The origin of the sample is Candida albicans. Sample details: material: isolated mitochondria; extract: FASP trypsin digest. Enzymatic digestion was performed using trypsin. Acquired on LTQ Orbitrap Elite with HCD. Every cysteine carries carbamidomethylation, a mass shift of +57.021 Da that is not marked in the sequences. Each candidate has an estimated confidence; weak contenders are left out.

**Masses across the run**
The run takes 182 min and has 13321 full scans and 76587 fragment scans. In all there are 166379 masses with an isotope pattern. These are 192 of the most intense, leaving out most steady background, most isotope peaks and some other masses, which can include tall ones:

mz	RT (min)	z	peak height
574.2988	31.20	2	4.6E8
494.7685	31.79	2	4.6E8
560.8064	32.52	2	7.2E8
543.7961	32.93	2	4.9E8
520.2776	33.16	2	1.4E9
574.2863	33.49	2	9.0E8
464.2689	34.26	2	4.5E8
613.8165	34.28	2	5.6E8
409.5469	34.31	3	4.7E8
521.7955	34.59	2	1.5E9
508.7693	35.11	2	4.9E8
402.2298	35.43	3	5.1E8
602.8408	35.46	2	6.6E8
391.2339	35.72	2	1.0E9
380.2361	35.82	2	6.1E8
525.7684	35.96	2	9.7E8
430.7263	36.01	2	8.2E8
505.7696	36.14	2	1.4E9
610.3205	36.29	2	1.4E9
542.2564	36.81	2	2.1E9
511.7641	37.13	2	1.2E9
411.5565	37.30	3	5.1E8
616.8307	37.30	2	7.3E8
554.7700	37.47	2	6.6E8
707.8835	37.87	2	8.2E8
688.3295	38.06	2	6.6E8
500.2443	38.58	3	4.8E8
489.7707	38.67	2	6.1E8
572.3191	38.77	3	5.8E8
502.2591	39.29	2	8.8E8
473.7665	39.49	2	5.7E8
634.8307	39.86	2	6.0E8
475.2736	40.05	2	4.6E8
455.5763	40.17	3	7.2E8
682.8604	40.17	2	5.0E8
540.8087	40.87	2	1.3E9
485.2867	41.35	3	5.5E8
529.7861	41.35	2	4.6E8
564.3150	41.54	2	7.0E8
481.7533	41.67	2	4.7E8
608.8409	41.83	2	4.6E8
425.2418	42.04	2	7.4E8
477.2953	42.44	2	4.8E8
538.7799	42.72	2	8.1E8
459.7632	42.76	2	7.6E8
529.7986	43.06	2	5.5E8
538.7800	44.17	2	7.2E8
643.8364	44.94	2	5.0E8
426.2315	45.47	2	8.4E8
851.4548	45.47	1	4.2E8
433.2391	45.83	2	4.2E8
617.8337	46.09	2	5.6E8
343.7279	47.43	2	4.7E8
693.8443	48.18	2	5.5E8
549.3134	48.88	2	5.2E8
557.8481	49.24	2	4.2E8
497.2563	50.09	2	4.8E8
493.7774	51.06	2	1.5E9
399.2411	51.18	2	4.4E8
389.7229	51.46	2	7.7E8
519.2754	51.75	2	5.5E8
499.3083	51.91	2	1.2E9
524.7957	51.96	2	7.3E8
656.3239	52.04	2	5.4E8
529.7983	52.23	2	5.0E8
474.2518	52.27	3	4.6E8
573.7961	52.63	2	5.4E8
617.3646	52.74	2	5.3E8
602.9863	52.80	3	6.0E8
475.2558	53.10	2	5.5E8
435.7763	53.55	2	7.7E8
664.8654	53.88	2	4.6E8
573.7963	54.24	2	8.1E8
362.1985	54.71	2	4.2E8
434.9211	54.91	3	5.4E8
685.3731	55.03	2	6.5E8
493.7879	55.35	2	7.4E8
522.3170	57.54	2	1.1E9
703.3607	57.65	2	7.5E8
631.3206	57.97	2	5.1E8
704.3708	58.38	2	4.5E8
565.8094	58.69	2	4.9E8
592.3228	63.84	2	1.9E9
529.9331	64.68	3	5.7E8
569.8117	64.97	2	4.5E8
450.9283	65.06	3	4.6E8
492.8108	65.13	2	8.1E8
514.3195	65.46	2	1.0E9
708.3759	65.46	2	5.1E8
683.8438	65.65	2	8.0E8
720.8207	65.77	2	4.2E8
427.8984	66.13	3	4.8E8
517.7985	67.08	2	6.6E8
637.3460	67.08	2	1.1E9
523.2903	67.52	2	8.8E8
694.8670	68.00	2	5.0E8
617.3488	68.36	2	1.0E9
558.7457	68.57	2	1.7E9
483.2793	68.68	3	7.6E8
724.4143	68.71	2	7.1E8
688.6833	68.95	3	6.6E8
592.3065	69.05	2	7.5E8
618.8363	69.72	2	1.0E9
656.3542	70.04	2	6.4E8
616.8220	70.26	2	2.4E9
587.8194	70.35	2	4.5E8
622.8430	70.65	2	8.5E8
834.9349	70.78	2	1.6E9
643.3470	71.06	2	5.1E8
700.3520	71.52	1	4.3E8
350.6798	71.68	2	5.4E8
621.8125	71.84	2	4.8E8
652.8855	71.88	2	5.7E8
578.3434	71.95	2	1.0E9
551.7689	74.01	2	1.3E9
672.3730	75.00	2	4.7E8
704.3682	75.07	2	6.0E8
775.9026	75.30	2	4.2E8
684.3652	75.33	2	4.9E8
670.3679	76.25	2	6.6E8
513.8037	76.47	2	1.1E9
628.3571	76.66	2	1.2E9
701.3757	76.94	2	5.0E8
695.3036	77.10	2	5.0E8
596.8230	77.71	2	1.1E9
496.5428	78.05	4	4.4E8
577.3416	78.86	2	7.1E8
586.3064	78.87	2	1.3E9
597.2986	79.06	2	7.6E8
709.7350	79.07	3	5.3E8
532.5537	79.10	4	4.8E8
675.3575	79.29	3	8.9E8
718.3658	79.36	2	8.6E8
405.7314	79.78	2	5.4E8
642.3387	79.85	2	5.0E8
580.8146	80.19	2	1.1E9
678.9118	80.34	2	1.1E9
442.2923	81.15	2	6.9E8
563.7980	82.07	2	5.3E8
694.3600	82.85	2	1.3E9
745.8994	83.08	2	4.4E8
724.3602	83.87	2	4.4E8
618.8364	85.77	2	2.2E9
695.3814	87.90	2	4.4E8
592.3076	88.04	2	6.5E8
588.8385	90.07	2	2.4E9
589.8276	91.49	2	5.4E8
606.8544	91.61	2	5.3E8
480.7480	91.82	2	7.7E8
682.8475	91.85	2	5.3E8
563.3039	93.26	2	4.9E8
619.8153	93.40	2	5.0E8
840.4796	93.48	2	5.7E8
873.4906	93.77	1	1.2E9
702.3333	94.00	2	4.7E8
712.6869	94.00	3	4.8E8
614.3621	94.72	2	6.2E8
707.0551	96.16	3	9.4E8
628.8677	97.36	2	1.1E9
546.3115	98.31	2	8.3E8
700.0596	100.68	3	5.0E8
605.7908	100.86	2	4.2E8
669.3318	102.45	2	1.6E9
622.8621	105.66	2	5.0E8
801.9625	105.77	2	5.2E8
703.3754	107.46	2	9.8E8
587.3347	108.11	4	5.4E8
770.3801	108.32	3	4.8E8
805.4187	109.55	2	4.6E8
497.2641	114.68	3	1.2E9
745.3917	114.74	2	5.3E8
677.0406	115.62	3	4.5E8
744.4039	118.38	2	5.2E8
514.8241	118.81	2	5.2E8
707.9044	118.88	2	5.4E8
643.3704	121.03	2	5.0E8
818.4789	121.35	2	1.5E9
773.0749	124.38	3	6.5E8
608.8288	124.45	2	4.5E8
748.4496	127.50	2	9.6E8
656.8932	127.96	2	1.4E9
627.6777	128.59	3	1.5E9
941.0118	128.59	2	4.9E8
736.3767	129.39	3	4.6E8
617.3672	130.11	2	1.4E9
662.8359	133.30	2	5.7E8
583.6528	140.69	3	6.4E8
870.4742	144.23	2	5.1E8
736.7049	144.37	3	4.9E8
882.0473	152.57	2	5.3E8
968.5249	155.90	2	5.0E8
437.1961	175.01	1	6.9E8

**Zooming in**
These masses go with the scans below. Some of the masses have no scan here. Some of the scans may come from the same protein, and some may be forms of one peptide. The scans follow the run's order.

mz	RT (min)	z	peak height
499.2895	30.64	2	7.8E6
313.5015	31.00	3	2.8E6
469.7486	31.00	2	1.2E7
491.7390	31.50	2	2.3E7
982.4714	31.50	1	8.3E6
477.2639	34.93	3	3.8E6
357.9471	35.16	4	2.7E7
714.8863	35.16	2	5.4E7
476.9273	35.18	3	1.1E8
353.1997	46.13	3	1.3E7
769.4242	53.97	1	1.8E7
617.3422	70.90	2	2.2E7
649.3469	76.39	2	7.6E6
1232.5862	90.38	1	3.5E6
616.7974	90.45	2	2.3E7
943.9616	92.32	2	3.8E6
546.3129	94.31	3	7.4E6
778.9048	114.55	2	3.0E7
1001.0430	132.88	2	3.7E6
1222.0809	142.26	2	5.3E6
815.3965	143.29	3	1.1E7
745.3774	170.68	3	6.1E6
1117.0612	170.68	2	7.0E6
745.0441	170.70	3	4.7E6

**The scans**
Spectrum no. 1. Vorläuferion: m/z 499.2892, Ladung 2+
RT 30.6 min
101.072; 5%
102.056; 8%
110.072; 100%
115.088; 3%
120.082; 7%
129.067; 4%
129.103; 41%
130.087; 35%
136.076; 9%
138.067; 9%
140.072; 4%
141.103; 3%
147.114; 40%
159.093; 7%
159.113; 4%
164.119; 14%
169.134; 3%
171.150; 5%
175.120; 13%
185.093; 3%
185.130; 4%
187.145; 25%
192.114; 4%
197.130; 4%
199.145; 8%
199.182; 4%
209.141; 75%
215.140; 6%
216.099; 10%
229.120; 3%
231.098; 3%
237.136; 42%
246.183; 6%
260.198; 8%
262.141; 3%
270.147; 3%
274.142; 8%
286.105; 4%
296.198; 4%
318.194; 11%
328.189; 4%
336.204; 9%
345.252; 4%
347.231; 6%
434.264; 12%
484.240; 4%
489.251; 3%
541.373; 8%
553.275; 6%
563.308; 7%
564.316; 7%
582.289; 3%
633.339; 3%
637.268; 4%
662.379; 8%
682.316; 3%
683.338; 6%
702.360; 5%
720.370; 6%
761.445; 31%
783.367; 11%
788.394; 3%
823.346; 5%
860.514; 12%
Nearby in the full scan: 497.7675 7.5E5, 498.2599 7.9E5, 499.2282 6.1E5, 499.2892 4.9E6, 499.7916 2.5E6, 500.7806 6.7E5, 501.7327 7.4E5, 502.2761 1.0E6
Fragment matches:
  147.114 y1 +K
  260.198 y2 +L
  347.231 y3 +S
  434.264 y4 +S
  563.308 y5 +E
  662.379 y6 +V
  761.445 y7 +V
  860.514 y8 +V
  237.136 b2 +HV
  336.204 b3 +V
  564.316 b5 +VE
  129.103 y1-H2O
  130.087 y1-NH3
  318.194 b3-H2O
  633.339 b6-H2O
  720.370 b7-H2O
  209.141 a2
  171.150 internal VV-CO
  199.145 internal VV
  229.120 internal VE
  328.189 internal VVE
  102.056 Imm-E
  110.072 Imm-H
Suggested sequence: HVVVESSLK - almost certain
Protein: Mismatch repair ATPase (CAALFM_CR04120CA, A0A1D8PSP4)

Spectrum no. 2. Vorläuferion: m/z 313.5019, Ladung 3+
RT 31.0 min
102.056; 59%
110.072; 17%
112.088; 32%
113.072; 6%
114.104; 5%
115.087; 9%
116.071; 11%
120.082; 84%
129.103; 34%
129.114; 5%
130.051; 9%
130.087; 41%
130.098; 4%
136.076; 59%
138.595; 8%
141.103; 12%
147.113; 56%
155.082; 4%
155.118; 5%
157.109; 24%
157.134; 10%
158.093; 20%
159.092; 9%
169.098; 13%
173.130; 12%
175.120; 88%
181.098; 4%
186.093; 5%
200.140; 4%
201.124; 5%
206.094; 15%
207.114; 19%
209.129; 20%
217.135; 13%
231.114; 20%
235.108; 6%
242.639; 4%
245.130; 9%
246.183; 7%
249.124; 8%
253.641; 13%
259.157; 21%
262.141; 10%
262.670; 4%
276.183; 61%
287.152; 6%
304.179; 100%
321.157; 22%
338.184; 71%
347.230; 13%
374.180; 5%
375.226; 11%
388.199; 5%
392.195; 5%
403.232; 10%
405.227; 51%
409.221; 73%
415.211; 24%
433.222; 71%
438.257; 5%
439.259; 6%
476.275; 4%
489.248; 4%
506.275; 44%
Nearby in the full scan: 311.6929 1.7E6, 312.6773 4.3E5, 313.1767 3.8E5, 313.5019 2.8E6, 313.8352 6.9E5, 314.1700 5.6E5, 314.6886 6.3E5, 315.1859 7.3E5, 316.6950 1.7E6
Fragment matches:
  175.120 y1 +R
  338.184 y2 +Y
  409.221 y3 +A
  506.275 y4 +P
  253.641 y4^2
  304.179 b2 +RF
  433.222 b3 +E
  157.109 y1-H2O
  158.093 y1-NH3
  321.157 y2-NH3
  392.195 y3-NH3
  489.248 y4-NH3
  245.130 y4-NH3^2
  287.152 b2-NH3
  415.211 b3-H2O
  374.180 b6-NH3^2
  129.114 a1
  276.183 a2
  405.227 a3
  141.103 internal PA-CO
  169.098 internal PA
  207.114 internal AY-CO
  235.108 internal AY
  102.056 Imm-E
  112.088 Imm-R-NH3
  120.082 Imm-F
  136.076 Imm-Y
Suggested sequence: RFEPAYR - almost certain
Protein: Small ribosomal subunit protein eS24 (RPS24, Q5A7K0)

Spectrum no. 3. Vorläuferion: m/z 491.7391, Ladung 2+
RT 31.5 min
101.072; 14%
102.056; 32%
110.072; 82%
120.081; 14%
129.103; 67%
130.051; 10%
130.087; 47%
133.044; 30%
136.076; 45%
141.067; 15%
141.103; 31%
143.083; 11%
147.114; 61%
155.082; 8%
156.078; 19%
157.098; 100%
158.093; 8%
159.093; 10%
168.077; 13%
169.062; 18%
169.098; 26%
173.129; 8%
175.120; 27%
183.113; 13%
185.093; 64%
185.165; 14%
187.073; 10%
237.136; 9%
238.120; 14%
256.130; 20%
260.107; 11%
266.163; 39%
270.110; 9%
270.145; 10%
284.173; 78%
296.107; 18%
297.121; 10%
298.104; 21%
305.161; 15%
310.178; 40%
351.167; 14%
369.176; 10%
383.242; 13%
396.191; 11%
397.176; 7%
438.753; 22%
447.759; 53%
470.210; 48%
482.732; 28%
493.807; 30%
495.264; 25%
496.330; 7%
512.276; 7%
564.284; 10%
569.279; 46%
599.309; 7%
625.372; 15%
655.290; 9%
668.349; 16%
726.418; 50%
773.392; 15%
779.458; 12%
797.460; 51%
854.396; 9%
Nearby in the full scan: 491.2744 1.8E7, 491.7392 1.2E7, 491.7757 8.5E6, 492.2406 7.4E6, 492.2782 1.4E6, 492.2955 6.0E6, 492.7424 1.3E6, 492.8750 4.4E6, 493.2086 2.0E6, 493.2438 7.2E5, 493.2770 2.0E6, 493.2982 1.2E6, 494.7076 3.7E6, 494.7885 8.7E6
Fragment matches:
  147.114 y1 +K
  310.178 y2 +Y
  470.210 y3 +C
  569.279 y4 +V
  668.349 y5 +V
  129.103 y1-H2O
  130.087 y1-NH3
  168.077 b2-H2O
  169.062 b2-NH3
  297.121 b3-H2O
  298.104 b3-NH3
  396.191 b4-H2O
  397.176 b4-NH3
  495.264 b5-H2O
  655.290 b6-H2O
  101.072 a1
  158.093 a2
  482.732 parent-H2O^2
  102.056 Imm-E
  133.044 Imm-C(cam)
  136.076 Imm-Y
Suggested sequence: QGEVVCYK - almost certain
Protein: Dolichyl-phosphate-mannose--protein mannosyltransferase 2 (PMT2, Q5ADM9)
Likely also present: SPATELVHK, charge 2, m/z 491.27; its peaks: b2 185.093, b3 256.130, y2 284.173, y3 383.242, y4 496.330, b6 599.309, y5 625.372, y6 726.418, y7 797.460

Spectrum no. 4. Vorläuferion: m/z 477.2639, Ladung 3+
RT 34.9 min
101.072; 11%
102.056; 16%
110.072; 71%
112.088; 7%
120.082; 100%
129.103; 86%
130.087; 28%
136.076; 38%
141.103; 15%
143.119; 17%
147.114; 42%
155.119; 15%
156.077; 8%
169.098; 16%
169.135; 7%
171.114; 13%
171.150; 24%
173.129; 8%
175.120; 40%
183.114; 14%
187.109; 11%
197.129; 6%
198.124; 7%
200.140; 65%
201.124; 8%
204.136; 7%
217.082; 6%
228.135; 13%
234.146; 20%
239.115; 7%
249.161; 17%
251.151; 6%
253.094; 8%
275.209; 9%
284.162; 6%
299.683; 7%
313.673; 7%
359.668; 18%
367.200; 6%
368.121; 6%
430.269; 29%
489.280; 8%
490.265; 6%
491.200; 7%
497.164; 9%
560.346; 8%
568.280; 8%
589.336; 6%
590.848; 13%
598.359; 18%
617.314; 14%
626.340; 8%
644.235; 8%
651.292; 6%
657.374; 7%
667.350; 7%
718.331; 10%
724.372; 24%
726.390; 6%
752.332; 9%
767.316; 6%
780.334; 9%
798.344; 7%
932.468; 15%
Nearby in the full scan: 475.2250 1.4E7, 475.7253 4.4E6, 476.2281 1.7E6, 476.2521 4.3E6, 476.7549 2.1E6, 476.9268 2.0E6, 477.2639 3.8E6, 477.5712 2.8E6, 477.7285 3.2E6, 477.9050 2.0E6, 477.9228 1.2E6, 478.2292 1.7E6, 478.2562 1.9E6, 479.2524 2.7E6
Fragment matches:
  147.114 y1 +K
  234.146 y2 +S
  430.269 y4 +PV
  598.359 y6 +PA
  299.683 y6^2
  228.135 b2 +NL
  718.331 b6
  359.668 b6^2
  129.103 y1-H2O
  130.087 y1-NH3
  200.140 a2
  284.162 internal PVS
  491.200 internal HTHD
  110.072 Imm-H
Suggested sequence: NLHTHDIPAPVSK with an M+1 precursor - almost certain
Protein: Dolichyl-phosphate-mannose--protein mannosyltransferase 2 (PMT2, Q5ADM9)

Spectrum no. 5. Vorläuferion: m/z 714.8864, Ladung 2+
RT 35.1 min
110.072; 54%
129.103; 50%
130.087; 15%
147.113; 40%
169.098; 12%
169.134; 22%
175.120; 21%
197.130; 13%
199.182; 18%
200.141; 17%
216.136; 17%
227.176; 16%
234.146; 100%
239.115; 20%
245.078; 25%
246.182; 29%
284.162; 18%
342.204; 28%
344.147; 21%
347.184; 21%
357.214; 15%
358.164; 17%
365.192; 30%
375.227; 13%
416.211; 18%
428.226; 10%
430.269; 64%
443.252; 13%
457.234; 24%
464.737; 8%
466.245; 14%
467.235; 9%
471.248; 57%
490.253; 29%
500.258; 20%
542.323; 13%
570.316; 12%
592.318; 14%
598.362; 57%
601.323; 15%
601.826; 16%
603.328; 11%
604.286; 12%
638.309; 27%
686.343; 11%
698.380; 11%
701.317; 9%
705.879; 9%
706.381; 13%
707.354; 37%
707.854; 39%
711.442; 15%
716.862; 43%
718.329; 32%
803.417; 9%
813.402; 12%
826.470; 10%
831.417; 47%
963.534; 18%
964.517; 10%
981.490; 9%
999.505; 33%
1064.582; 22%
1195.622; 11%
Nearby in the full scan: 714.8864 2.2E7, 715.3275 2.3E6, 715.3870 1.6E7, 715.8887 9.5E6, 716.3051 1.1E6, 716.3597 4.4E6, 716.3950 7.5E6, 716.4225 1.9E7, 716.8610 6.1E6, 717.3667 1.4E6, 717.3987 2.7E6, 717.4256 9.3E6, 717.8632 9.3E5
Fragment matches:
  147.113 y1 +K
  234.146 y2 +S
  430.269 y4 +PV
  598.362 y6 +PA
  711.442 y7 +I
  826.470 y8 +D
  963.534 y9 +H
  1064.582 y10 +T
  601.323 y11^2 +H
  365.192 b3 +NLH
  466.245 b4 +T
  718.329 b6 +HD
  831.417 b7 +I
  416.211 b7^2
  464.737 b8^2 +P
  999.505 b9 +A
  500.258 b9^2
  1195.622 b11 +PV
  129.103 y1-H2O
  130.087 y1-NH3
  216.136 y2-H2O
  592.318 y11-H2O^2
  347.184 b3-H2O
  813.402 b7-H2O
  981.490 b9-H2O
  200.141 a2
  803.417 a7
  705.879 parent-H2O^2
  706.381 parent-NH3^2
  169.098 internal PA
  169.134 internal PV-CO
  197.130 internal PV
  239.115 internal HT
  284.162 internal PVS
  110.072 Imm-H
  601.826 y11^2 iso1
Suggested sequence: NLHTHDIPAPVSK - almost certain
Protein: Dolichyl-phosphate-mannose--protein mannosyltransferase 2 (PMT2, Q5ADM9)

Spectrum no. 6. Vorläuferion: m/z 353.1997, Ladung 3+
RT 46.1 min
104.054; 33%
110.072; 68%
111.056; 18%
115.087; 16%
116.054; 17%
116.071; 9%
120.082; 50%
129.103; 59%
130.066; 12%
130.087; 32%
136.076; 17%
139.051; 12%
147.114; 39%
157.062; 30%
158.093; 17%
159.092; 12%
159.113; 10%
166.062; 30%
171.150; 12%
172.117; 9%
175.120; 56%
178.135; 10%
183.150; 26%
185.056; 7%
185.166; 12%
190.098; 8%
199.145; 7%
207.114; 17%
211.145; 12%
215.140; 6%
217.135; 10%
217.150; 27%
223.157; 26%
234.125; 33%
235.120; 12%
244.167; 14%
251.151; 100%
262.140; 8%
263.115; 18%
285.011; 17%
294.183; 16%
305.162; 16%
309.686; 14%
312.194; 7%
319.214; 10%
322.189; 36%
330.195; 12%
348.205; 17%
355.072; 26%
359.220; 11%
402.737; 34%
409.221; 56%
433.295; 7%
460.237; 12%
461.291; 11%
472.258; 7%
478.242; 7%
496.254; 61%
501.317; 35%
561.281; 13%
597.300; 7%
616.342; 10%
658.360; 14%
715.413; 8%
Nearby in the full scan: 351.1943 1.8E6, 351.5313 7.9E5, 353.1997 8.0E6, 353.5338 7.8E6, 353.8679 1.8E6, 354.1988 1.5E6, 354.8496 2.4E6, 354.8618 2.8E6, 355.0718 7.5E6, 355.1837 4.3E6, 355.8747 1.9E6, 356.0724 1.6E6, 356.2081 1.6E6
Fragment matches:
  175.120 y1 +R
  322.189 y2 +F
  409.221 y3 +S
  496.254 y4 +S
  597.300 y5 +T
  251.151 b2 +LH
  348.205 b3 +P
  461.291 b4 +L
  158.093 y1-NH3
  305.162 y2-NH3
  478.242 y4-H2O
  330.195 b3-H2O
  223.157 a2
  433.295 a4
  294.183 internal PLT-H2O
  312.194 internal PLT
  110.072 Imm-H
  120.082 Imm-F
Suggested sequence: LHPLTSSFR - almost certain
Protein: Dolichyl-phosphate-mannose--protein mannosyltransferase 2 (PMT2, Q5ADM9)

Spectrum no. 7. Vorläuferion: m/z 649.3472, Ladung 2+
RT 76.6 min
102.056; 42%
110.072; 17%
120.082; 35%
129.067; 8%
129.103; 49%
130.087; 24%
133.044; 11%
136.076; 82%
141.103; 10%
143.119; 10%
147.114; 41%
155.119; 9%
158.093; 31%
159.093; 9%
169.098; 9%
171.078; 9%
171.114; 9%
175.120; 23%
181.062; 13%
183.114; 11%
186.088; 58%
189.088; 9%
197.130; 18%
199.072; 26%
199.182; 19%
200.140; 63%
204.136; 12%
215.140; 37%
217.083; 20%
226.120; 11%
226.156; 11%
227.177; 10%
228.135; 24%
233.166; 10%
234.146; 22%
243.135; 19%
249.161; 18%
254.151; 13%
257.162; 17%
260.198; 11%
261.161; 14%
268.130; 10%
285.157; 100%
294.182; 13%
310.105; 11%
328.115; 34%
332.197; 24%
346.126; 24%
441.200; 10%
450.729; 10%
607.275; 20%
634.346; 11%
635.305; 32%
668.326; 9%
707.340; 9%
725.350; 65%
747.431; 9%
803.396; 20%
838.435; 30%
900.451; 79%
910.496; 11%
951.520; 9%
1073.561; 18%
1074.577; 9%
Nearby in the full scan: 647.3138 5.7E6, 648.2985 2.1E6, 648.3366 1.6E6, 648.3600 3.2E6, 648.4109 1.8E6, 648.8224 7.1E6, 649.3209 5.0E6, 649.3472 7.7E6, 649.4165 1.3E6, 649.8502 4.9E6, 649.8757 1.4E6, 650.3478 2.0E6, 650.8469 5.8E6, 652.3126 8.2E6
Fragment matches:
  147.114 y1 +K
  294.182 y2 +F
  635.305 y5 +PED
  803.396 y7 +PA
  900.451 y8 +P
  450.729 y8^2
  186.088 b2 +NA
  285.157 b3 +V
  129.103 y1-H2O
  130.087 y1-NH3
  268.130 b3-NH3
  158.093 a2
  257.162 a3
  607.275 internal PPAPED
  102.056 Imm-E
  120.082 Imm-F
Suggested sequence: NAVLPPAPEDFK - almost certain
Protein: Dolichyl-phosphate-mannose--protein mannosyltransferase 2 (PMT2, Q5ADM9)
Likely also present: ESELLGGTFESK, charge 2, m/z 648.82; its peaks: b2 217.083, y2 234.146, b3 346.126, y6 668.326, y7 725.350, y8 838.435, y9 951.520

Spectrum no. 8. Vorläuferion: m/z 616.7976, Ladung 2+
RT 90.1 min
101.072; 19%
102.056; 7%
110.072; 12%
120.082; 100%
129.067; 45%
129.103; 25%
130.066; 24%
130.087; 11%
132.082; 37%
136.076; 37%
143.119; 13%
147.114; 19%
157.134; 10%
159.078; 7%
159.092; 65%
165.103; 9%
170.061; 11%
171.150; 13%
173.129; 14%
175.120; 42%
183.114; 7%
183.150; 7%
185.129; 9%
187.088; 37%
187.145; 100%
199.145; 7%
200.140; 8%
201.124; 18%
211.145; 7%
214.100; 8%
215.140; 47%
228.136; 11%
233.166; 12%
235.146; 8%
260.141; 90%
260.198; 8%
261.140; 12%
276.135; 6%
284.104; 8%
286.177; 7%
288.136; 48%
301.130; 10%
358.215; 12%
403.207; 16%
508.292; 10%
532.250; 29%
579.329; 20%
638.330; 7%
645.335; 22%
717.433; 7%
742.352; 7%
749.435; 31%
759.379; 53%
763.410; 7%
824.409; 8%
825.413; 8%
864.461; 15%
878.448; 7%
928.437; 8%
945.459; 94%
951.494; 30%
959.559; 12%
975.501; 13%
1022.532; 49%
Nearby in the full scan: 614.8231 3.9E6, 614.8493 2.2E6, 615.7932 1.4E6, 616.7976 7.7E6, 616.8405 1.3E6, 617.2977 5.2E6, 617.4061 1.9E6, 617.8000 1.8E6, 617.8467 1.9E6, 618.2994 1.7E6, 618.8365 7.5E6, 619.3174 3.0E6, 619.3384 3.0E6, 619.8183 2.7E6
Fragment matches:
  175.120 y1 +R
  403.207 y3 +NN
  532.250 y4 +E
  645.335 y5 +I
  759.379 y6 +N
  945.459 y7 +W
  288.136 b2 +TW
  742.352 y6-NH3
  928.437 y7-NH3
  260.141 a2
  102.056 Imm-E
  159.092 Imm-W
Suggested sequence: TWWNIENNR - almost certain
Protein: Dolichyl-phosphate-mannose--protein mannosyltransferase 2 (PMT2, Q5ADM9)

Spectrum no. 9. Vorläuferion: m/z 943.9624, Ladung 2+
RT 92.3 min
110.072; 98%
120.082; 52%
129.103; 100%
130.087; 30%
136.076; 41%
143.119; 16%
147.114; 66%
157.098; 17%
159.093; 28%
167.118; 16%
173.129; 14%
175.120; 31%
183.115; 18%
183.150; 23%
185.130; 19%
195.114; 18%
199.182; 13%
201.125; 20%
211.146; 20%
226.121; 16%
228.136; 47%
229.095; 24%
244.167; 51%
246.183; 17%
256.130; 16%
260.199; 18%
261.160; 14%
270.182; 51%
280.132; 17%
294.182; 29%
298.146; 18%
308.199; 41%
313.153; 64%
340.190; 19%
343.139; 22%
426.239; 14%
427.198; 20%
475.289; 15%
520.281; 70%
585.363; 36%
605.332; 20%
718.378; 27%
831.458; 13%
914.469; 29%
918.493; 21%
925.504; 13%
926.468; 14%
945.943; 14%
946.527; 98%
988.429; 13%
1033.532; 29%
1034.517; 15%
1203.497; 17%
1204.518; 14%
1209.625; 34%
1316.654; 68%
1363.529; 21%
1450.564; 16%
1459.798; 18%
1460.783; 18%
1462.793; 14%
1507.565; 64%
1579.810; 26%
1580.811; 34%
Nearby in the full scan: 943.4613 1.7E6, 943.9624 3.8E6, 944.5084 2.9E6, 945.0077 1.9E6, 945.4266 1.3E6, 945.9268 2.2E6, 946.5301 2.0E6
Fragment matches:
  147.114 y1 +K
  260.199 y2 +I
  475.289 y4 +NT
  718.378 y6 +NE
  831.458 y7 +L
  918.493 y8 +S
  1033.532 y9 +D
  1316.654 y11 +PW
  228.136 b2 +IN
  129.103 y1-H2O
  130.087 y1-NH3
  159.093 Imm-W
Suggested sequence: INNNNPWDSLNENTIK with an M+1 precursor - almost certain
Protein: Putative tyrosine-protein phosphatase OCA1 (OCA1, Q59XY9)

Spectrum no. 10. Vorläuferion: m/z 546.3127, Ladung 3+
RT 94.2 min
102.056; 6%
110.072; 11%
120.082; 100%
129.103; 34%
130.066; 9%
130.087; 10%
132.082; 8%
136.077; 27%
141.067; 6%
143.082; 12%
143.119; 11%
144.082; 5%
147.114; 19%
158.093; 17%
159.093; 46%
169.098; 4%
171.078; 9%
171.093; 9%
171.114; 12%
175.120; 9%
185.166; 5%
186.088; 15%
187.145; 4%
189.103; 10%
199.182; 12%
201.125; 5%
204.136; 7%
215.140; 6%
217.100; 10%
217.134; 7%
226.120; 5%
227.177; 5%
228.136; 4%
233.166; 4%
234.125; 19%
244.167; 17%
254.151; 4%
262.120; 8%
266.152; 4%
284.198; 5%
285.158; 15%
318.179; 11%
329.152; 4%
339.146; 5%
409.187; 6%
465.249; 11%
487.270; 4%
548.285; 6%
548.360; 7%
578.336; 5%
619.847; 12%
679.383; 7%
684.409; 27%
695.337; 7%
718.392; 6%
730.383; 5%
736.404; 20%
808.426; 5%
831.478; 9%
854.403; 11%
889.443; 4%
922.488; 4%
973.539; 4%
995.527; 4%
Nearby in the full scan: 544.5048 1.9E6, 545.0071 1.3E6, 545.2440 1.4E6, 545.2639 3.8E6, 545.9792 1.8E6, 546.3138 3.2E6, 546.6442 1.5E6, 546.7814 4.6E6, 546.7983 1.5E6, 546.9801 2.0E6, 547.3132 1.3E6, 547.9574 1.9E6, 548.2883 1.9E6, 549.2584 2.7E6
Fragment matches:
  147.114 y1 +K
  244.167 y2 +P
  973.539 y8
  487.270 y8^2
  619.847 y11^2 +PPA
  186.088 b2 +NA
  285.158 b3 +V
  129.103 y1-H2O
  130.087 y1-NH3
  736.404 b14-H2O^2
  158.093 a2
  266.152 internal PPA
  284.198 internal AVL
  730.383 internal PEDFKL
  102.056 Imm-E
  120.082 Imm-F
Suggested sequence: NAVLPPAPEDFKLPK with an M+1 precursor - highly likely
Protein: Dolichyl-phosphate-mannose--protein mannosyltransferase 2 (PMT2, Q5ADM9)

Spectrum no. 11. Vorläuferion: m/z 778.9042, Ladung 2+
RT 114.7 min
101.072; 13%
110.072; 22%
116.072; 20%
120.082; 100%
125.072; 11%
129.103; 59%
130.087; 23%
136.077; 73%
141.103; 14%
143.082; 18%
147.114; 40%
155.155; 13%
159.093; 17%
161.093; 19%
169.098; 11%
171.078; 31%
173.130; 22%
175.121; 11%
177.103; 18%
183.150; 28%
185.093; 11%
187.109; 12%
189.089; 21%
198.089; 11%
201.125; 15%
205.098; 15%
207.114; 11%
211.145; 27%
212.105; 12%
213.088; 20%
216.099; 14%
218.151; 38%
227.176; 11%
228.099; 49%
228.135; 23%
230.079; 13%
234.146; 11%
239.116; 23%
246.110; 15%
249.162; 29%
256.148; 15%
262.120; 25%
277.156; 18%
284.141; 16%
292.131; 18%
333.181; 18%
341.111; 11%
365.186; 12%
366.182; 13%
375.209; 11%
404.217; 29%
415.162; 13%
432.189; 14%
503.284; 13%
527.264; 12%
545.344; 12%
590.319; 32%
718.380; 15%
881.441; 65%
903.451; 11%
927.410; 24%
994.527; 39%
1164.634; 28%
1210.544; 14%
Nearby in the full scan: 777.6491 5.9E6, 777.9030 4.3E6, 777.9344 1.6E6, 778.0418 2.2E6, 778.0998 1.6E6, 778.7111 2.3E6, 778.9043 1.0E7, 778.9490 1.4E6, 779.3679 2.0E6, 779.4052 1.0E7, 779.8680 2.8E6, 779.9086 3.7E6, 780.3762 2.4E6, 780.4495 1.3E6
Fragment matches:
  147.114 y1 +K
  218.151 y2 +A
  333.181 y3 +D
  404.217 y4 +A
  503.284 y5 +V
  590.319 y6 +S
  718.380 y7 +Q
  881.441 y8 +Y
  994.527 y9 +I
  1164.634 y11 +GL
  189.089 b2 +ST
  246.110 b3 +G
  129.103 y1-H2O
  130.087 y1-NH3
  201.125 y2-NH3
  171.078 b2-H2O
  228.099 b3-H2O
  432.189 b5-H2O
  161.093 a2
  169.098 internal SV-H2O
  177.103 internal GF-CO
  187.109 internal SV
  198.089 internal QS-H2O
  205.098 internal GF
  216.099 internal QS
  227.176 internal LI
  249.162 internal IY-CO
  262.120 internal GFG
  277.156 internal IY
  292.131 internal YQ
  101.072 Imm-Q
  120.082 Imm-F
  136.077 Imm-Y
Suggested sequence: STGFGLIYQSVADAK - almost certain
Protein: Small ribosomal subunit protein eS24 (RPS24, Q5A7K0)

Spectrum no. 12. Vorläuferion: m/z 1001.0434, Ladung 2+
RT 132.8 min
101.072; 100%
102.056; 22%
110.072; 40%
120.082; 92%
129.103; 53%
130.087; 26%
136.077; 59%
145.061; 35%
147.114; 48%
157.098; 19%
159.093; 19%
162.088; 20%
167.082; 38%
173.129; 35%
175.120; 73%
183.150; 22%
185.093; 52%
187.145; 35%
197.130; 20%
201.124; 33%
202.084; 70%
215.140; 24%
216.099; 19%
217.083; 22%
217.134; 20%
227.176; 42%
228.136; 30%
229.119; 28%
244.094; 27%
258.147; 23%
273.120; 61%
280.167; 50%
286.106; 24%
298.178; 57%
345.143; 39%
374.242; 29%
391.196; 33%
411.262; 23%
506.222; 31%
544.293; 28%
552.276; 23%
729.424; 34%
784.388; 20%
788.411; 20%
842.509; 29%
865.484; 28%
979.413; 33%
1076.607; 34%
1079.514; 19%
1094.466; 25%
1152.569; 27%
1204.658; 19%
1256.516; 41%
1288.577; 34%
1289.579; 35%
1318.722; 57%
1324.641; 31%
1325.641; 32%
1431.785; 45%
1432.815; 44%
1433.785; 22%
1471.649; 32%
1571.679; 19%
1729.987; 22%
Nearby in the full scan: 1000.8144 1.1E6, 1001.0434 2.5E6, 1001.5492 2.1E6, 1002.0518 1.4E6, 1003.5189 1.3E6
Fragment matches:
  147.114 y1 +K
  374.242 y3 +NL
  729.424 y6 +NQL
  842.509 y7 +L
  1076.607 y9 +SF
  1204.658 y10 +Q
  1318.722 y11 +N
  1431.785 y12 +I
  145.061 b2 +SG
  273.120 b3 +Q
  129.103 y1-H2O
  130.087 y1-NH3
  552.276 b6-H2O
  280.167 internal PSI-H2O
  298.178 internal PSI
  411.262 internal PSII
  101.072 Imm-Q
  120.082 Imm-F
Suggested sequence: SGQPSIINQSFLNQLNLK - almost certain
Protein: Putative tyrosine-protein phosphatase OCA1 (OCA1, Q59XY9)
Likely also present: SNFSSPLFHNLAIVNTYNGGMIDDSER, charge 3, m/z 1000.14; its peaks: y1 175.120, b2 202.084, y3 391.196, y4 506.222, y9 979.413, y11 1256.516

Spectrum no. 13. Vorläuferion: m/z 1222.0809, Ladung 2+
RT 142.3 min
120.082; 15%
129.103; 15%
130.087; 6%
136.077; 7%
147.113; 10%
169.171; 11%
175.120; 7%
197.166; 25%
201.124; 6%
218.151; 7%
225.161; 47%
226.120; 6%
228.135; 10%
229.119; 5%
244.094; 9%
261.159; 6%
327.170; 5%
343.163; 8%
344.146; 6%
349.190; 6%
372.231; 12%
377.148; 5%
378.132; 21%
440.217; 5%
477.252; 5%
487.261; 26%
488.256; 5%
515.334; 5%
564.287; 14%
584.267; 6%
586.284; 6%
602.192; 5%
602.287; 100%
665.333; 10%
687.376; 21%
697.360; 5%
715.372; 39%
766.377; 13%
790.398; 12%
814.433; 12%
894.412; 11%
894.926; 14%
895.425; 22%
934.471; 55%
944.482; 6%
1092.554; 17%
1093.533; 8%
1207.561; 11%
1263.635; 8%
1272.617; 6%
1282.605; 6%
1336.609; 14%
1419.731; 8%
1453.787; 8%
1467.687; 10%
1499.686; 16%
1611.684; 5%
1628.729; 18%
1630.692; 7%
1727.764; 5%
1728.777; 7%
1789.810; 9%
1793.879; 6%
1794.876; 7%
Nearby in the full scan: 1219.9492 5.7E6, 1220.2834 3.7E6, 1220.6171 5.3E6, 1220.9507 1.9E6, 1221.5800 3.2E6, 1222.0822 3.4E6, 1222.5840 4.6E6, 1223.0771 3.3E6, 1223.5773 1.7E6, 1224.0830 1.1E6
Fragment matches:
  175.120 y1 +R
  790.398 y6
  1263.635 y11
  1419.731 y13 +GV
  244.094 b2 +NE
  343.163 b3 +V
  120.082 Imm-F
  136.077 Imm-Y
Suggested sequence: NEVMNCYLGVTGTTLPQWGFR - highly likely
Protein: Dolichyl-phosphate-mannose--protein mannosyltransferase 2 (PMT2, Q5ADM9)

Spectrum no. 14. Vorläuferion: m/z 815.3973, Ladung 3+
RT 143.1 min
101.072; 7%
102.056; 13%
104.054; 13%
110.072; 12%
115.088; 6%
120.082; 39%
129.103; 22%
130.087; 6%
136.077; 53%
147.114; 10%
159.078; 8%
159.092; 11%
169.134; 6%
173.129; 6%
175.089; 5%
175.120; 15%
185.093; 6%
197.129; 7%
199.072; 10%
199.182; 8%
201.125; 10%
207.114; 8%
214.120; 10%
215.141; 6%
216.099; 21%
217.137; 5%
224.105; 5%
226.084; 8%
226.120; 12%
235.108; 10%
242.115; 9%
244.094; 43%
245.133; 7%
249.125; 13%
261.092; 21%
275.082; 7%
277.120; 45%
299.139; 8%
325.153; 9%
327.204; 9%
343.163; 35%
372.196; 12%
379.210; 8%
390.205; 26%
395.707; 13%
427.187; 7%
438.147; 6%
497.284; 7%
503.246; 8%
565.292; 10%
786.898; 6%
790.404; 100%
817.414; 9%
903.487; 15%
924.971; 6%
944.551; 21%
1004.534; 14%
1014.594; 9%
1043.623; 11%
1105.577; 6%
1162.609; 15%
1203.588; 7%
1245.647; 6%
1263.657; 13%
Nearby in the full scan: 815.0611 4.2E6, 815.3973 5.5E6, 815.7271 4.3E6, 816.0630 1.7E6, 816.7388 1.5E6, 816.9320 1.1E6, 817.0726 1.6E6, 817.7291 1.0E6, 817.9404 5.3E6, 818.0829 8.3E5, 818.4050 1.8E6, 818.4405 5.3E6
Fragment matches:
  175.120 y1 +R
  379.210 y3 +GF
  565.292 y4 +W
  790.404 y6 +PQ
  395.707 y6^2
  903.487 y7 +L
  1004.534 y8 +T
  1105.577 y9 +T
  1162.609 y10 +G
  1263.657 y11 +T
  244.094 b2 +NE
  343.163 b3 +V
  1245.647 y11-H2O
  226.084 b2-H2O
  325.153 b3-H2O
  216.099 a2
  159.078 internal TG
  173.129 internal VT-CO
  197.129 internal TL-H2O
  201.125 internal VT
  215.141 internal TL
  226.120 internal PQ
  275.082 internal NC
  438.147 internal NCY
  101.072 Imm-Q
  102.056 Imm-E
  104.054 Imm-M
  120.082 Imm-F
  136.077 Imm-Y
  159.092 Imm-W
Suggested sequence: NEVMNCYLGVTGTTLPQWGFR with an M+1 precursor - almost certain
Protein: Dolichyl-phosphate-mannose--protein mannosyltransferase 2 (PMT2, Q5ADM9)

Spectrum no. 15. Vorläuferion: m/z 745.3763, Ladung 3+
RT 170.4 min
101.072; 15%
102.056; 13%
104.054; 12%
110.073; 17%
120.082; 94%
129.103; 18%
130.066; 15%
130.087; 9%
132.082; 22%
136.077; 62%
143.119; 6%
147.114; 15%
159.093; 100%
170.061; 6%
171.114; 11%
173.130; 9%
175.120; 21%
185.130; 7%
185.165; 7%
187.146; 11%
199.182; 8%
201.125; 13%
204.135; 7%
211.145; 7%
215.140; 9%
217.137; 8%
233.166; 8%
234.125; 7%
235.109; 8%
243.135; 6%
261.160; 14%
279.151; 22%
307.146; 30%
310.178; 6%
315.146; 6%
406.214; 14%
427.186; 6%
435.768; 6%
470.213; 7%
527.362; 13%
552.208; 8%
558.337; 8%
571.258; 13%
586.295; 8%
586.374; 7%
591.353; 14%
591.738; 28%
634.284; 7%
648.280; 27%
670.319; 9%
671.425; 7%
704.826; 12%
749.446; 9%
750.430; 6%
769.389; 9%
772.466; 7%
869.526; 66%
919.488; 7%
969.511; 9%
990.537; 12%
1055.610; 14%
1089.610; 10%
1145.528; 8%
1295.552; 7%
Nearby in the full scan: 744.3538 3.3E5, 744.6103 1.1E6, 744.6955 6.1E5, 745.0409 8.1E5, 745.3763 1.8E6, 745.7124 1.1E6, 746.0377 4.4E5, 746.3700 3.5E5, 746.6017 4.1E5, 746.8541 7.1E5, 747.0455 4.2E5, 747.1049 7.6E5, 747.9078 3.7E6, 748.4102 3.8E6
Fragment matches:
  175.120 y1 +R
  558.337 y5
  671.425 y6 +L
  772.466 y7 +T
  869.526 y8 +P
  1055.610 y9 +W
  101.072 a1
  120.082 Imm-F
  159.093 Imm-W
Suggested sequence: QDDLASSFWQWPTLNVGIR with an M+1 precursor - highly likely
Protein: Dolichyl-phosphate-mannose--protein mannosyltransferase 2 (PMT2, Q5ADM9)

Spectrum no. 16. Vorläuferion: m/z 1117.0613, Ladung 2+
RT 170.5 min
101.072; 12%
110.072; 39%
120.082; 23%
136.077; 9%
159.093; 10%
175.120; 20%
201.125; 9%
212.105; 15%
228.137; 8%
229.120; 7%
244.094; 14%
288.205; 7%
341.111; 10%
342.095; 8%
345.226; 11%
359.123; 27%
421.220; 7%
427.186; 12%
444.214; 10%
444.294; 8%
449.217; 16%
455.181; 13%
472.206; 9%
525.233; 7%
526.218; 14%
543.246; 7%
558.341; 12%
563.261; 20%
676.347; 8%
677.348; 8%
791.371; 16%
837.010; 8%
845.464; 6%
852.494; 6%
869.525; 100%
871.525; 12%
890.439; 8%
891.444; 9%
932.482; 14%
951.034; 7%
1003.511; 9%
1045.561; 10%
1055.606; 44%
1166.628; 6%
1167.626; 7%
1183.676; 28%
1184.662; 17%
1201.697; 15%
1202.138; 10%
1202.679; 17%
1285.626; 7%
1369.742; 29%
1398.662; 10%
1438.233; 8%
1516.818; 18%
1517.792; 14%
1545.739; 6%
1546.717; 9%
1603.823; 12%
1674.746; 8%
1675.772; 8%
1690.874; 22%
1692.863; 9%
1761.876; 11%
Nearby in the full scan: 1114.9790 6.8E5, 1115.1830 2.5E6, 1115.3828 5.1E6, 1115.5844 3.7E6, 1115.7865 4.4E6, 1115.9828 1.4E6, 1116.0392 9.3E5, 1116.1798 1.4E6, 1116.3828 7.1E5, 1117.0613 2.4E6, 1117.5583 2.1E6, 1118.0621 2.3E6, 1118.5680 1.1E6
Fragment matches:
  175.120 y1 +R
  288.205 y2 +I
  345.226 y3 +G
  444.294 y4 +V
  558.341 y5 +N
  869.525 y8 +PTL
  1055.606 y9 +W
  1183.676 y10 +Q
  1369.742 y11 +W
  1516.818 y12 +F
  1603.823 y13 +S
  1690.874 y14 +S
  244.094 b2 +QD
  359.123 b3 +D
  472.206 b4 +L
  543.246 b5 +A
  1675.772 b14
  852.494 y8-NH3
  1166.628 y10-NH3
  341.111 b3-H2O
  342.095 b3-NH3
  455.181 b4-NH3
  525.233 b5-H2O
  526.218 b5-NH3
  101.072 a1
  444.214 a4
  201.125 internal DL-CO
  228.137 internal LN
  229.120 internal DL
  120.082 Imm-F
  159.093 Imm-W
  1167.626 y10-NH3 iso1
Suggested sequence: QDDLASSFWQWPTLNVGIR - almost certain
Protein: Dolichyl-phosphate-mannose--protein mannosyltransferase 2 (PMT2, Q5ADM9)

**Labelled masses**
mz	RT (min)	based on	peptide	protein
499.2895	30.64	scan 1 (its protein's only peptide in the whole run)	HVVVESSLK	Mismatch repair ATPase (A0A1D8PSP4) (rests on one peptide)
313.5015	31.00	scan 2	RFEPAYR	RPS24
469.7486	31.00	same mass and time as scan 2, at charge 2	RFEPAYR	RPS24
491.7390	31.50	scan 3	QGEVVCYK	PMT2
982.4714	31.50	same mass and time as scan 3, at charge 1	QGEVVCYK	PMT2
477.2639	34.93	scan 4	NLHTHDIPAPVSK with an M+1 precursor	PMT2
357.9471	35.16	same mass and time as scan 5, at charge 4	NLHTHDIPAPVSK	PMT2
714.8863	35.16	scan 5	NLHTHDIPAPVSK	PMT2
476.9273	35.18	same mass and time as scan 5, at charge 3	NLHTHDIPAPVSK	PMT2
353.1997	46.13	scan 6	LHPLTSSFR	PMT2
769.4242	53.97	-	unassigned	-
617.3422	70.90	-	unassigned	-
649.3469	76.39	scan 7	NAVLPPAPEDFK	PMT2
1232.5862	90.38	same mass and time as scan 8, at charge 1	TWWNIENNR	PMT2
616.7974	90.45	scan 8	TWWNIENNR	PMT2
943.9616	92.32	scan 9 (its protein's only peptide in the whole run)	INNNNPWDSLNENTIK with an M+1 precursor	OCA1 (rests on one peptide)
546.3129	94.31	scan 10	NAVLPPAPEDFKLPK with an M+1 precursor	PMT2
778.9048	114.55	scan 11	STGFGLIYQSVADAK	RPS24
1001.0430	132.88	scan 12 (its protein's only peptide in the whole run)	SGQPSIINQSFLNQLNLK	OCA1 (rests on one peptide)
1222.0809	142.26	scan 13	NEVMNCYLGVTGTTLPQWGFR	PMT2
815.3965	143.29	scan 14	NEVMNCYLGVTGTTLPQWGFR with an M+1 precursor	PMT2
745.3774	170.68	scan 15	QDDLASSFWQWPTLNVGIR with an M+1 precursor	PMT2
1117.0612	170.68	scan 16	QDDLASSFWQWPTLNVGIR	PMT2
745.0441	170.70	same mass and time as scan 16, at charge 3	QDDLASSFWQWPTLNVGIR	PMT2

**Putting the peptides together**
- Scans 2 and 11: 2 peptides of Small ribosomal subunit protein eS24 (RPS24, Q5A7K0). These scans cover residues 69-90 of its 135 residues.
- Scans 3, 4, 5, 6, 7, 8, 10, 13, 14, 15 and 16: 8 peptides of Dolichyl-phosphate-mannose--protein mannosyltransferase 2 (PMT2, Q5ADM9). These scans cover residues 431-443, 479-487, 490-518, 527-550 and 578-596 of its 769 residues.
- Scans 9 and 12: 2 peptides of Putative tyrosine-protein phosphatase OCA1 (OCA1, Q59XY9). These scans cover residues 56-73 and 170-185 of its 269 residues.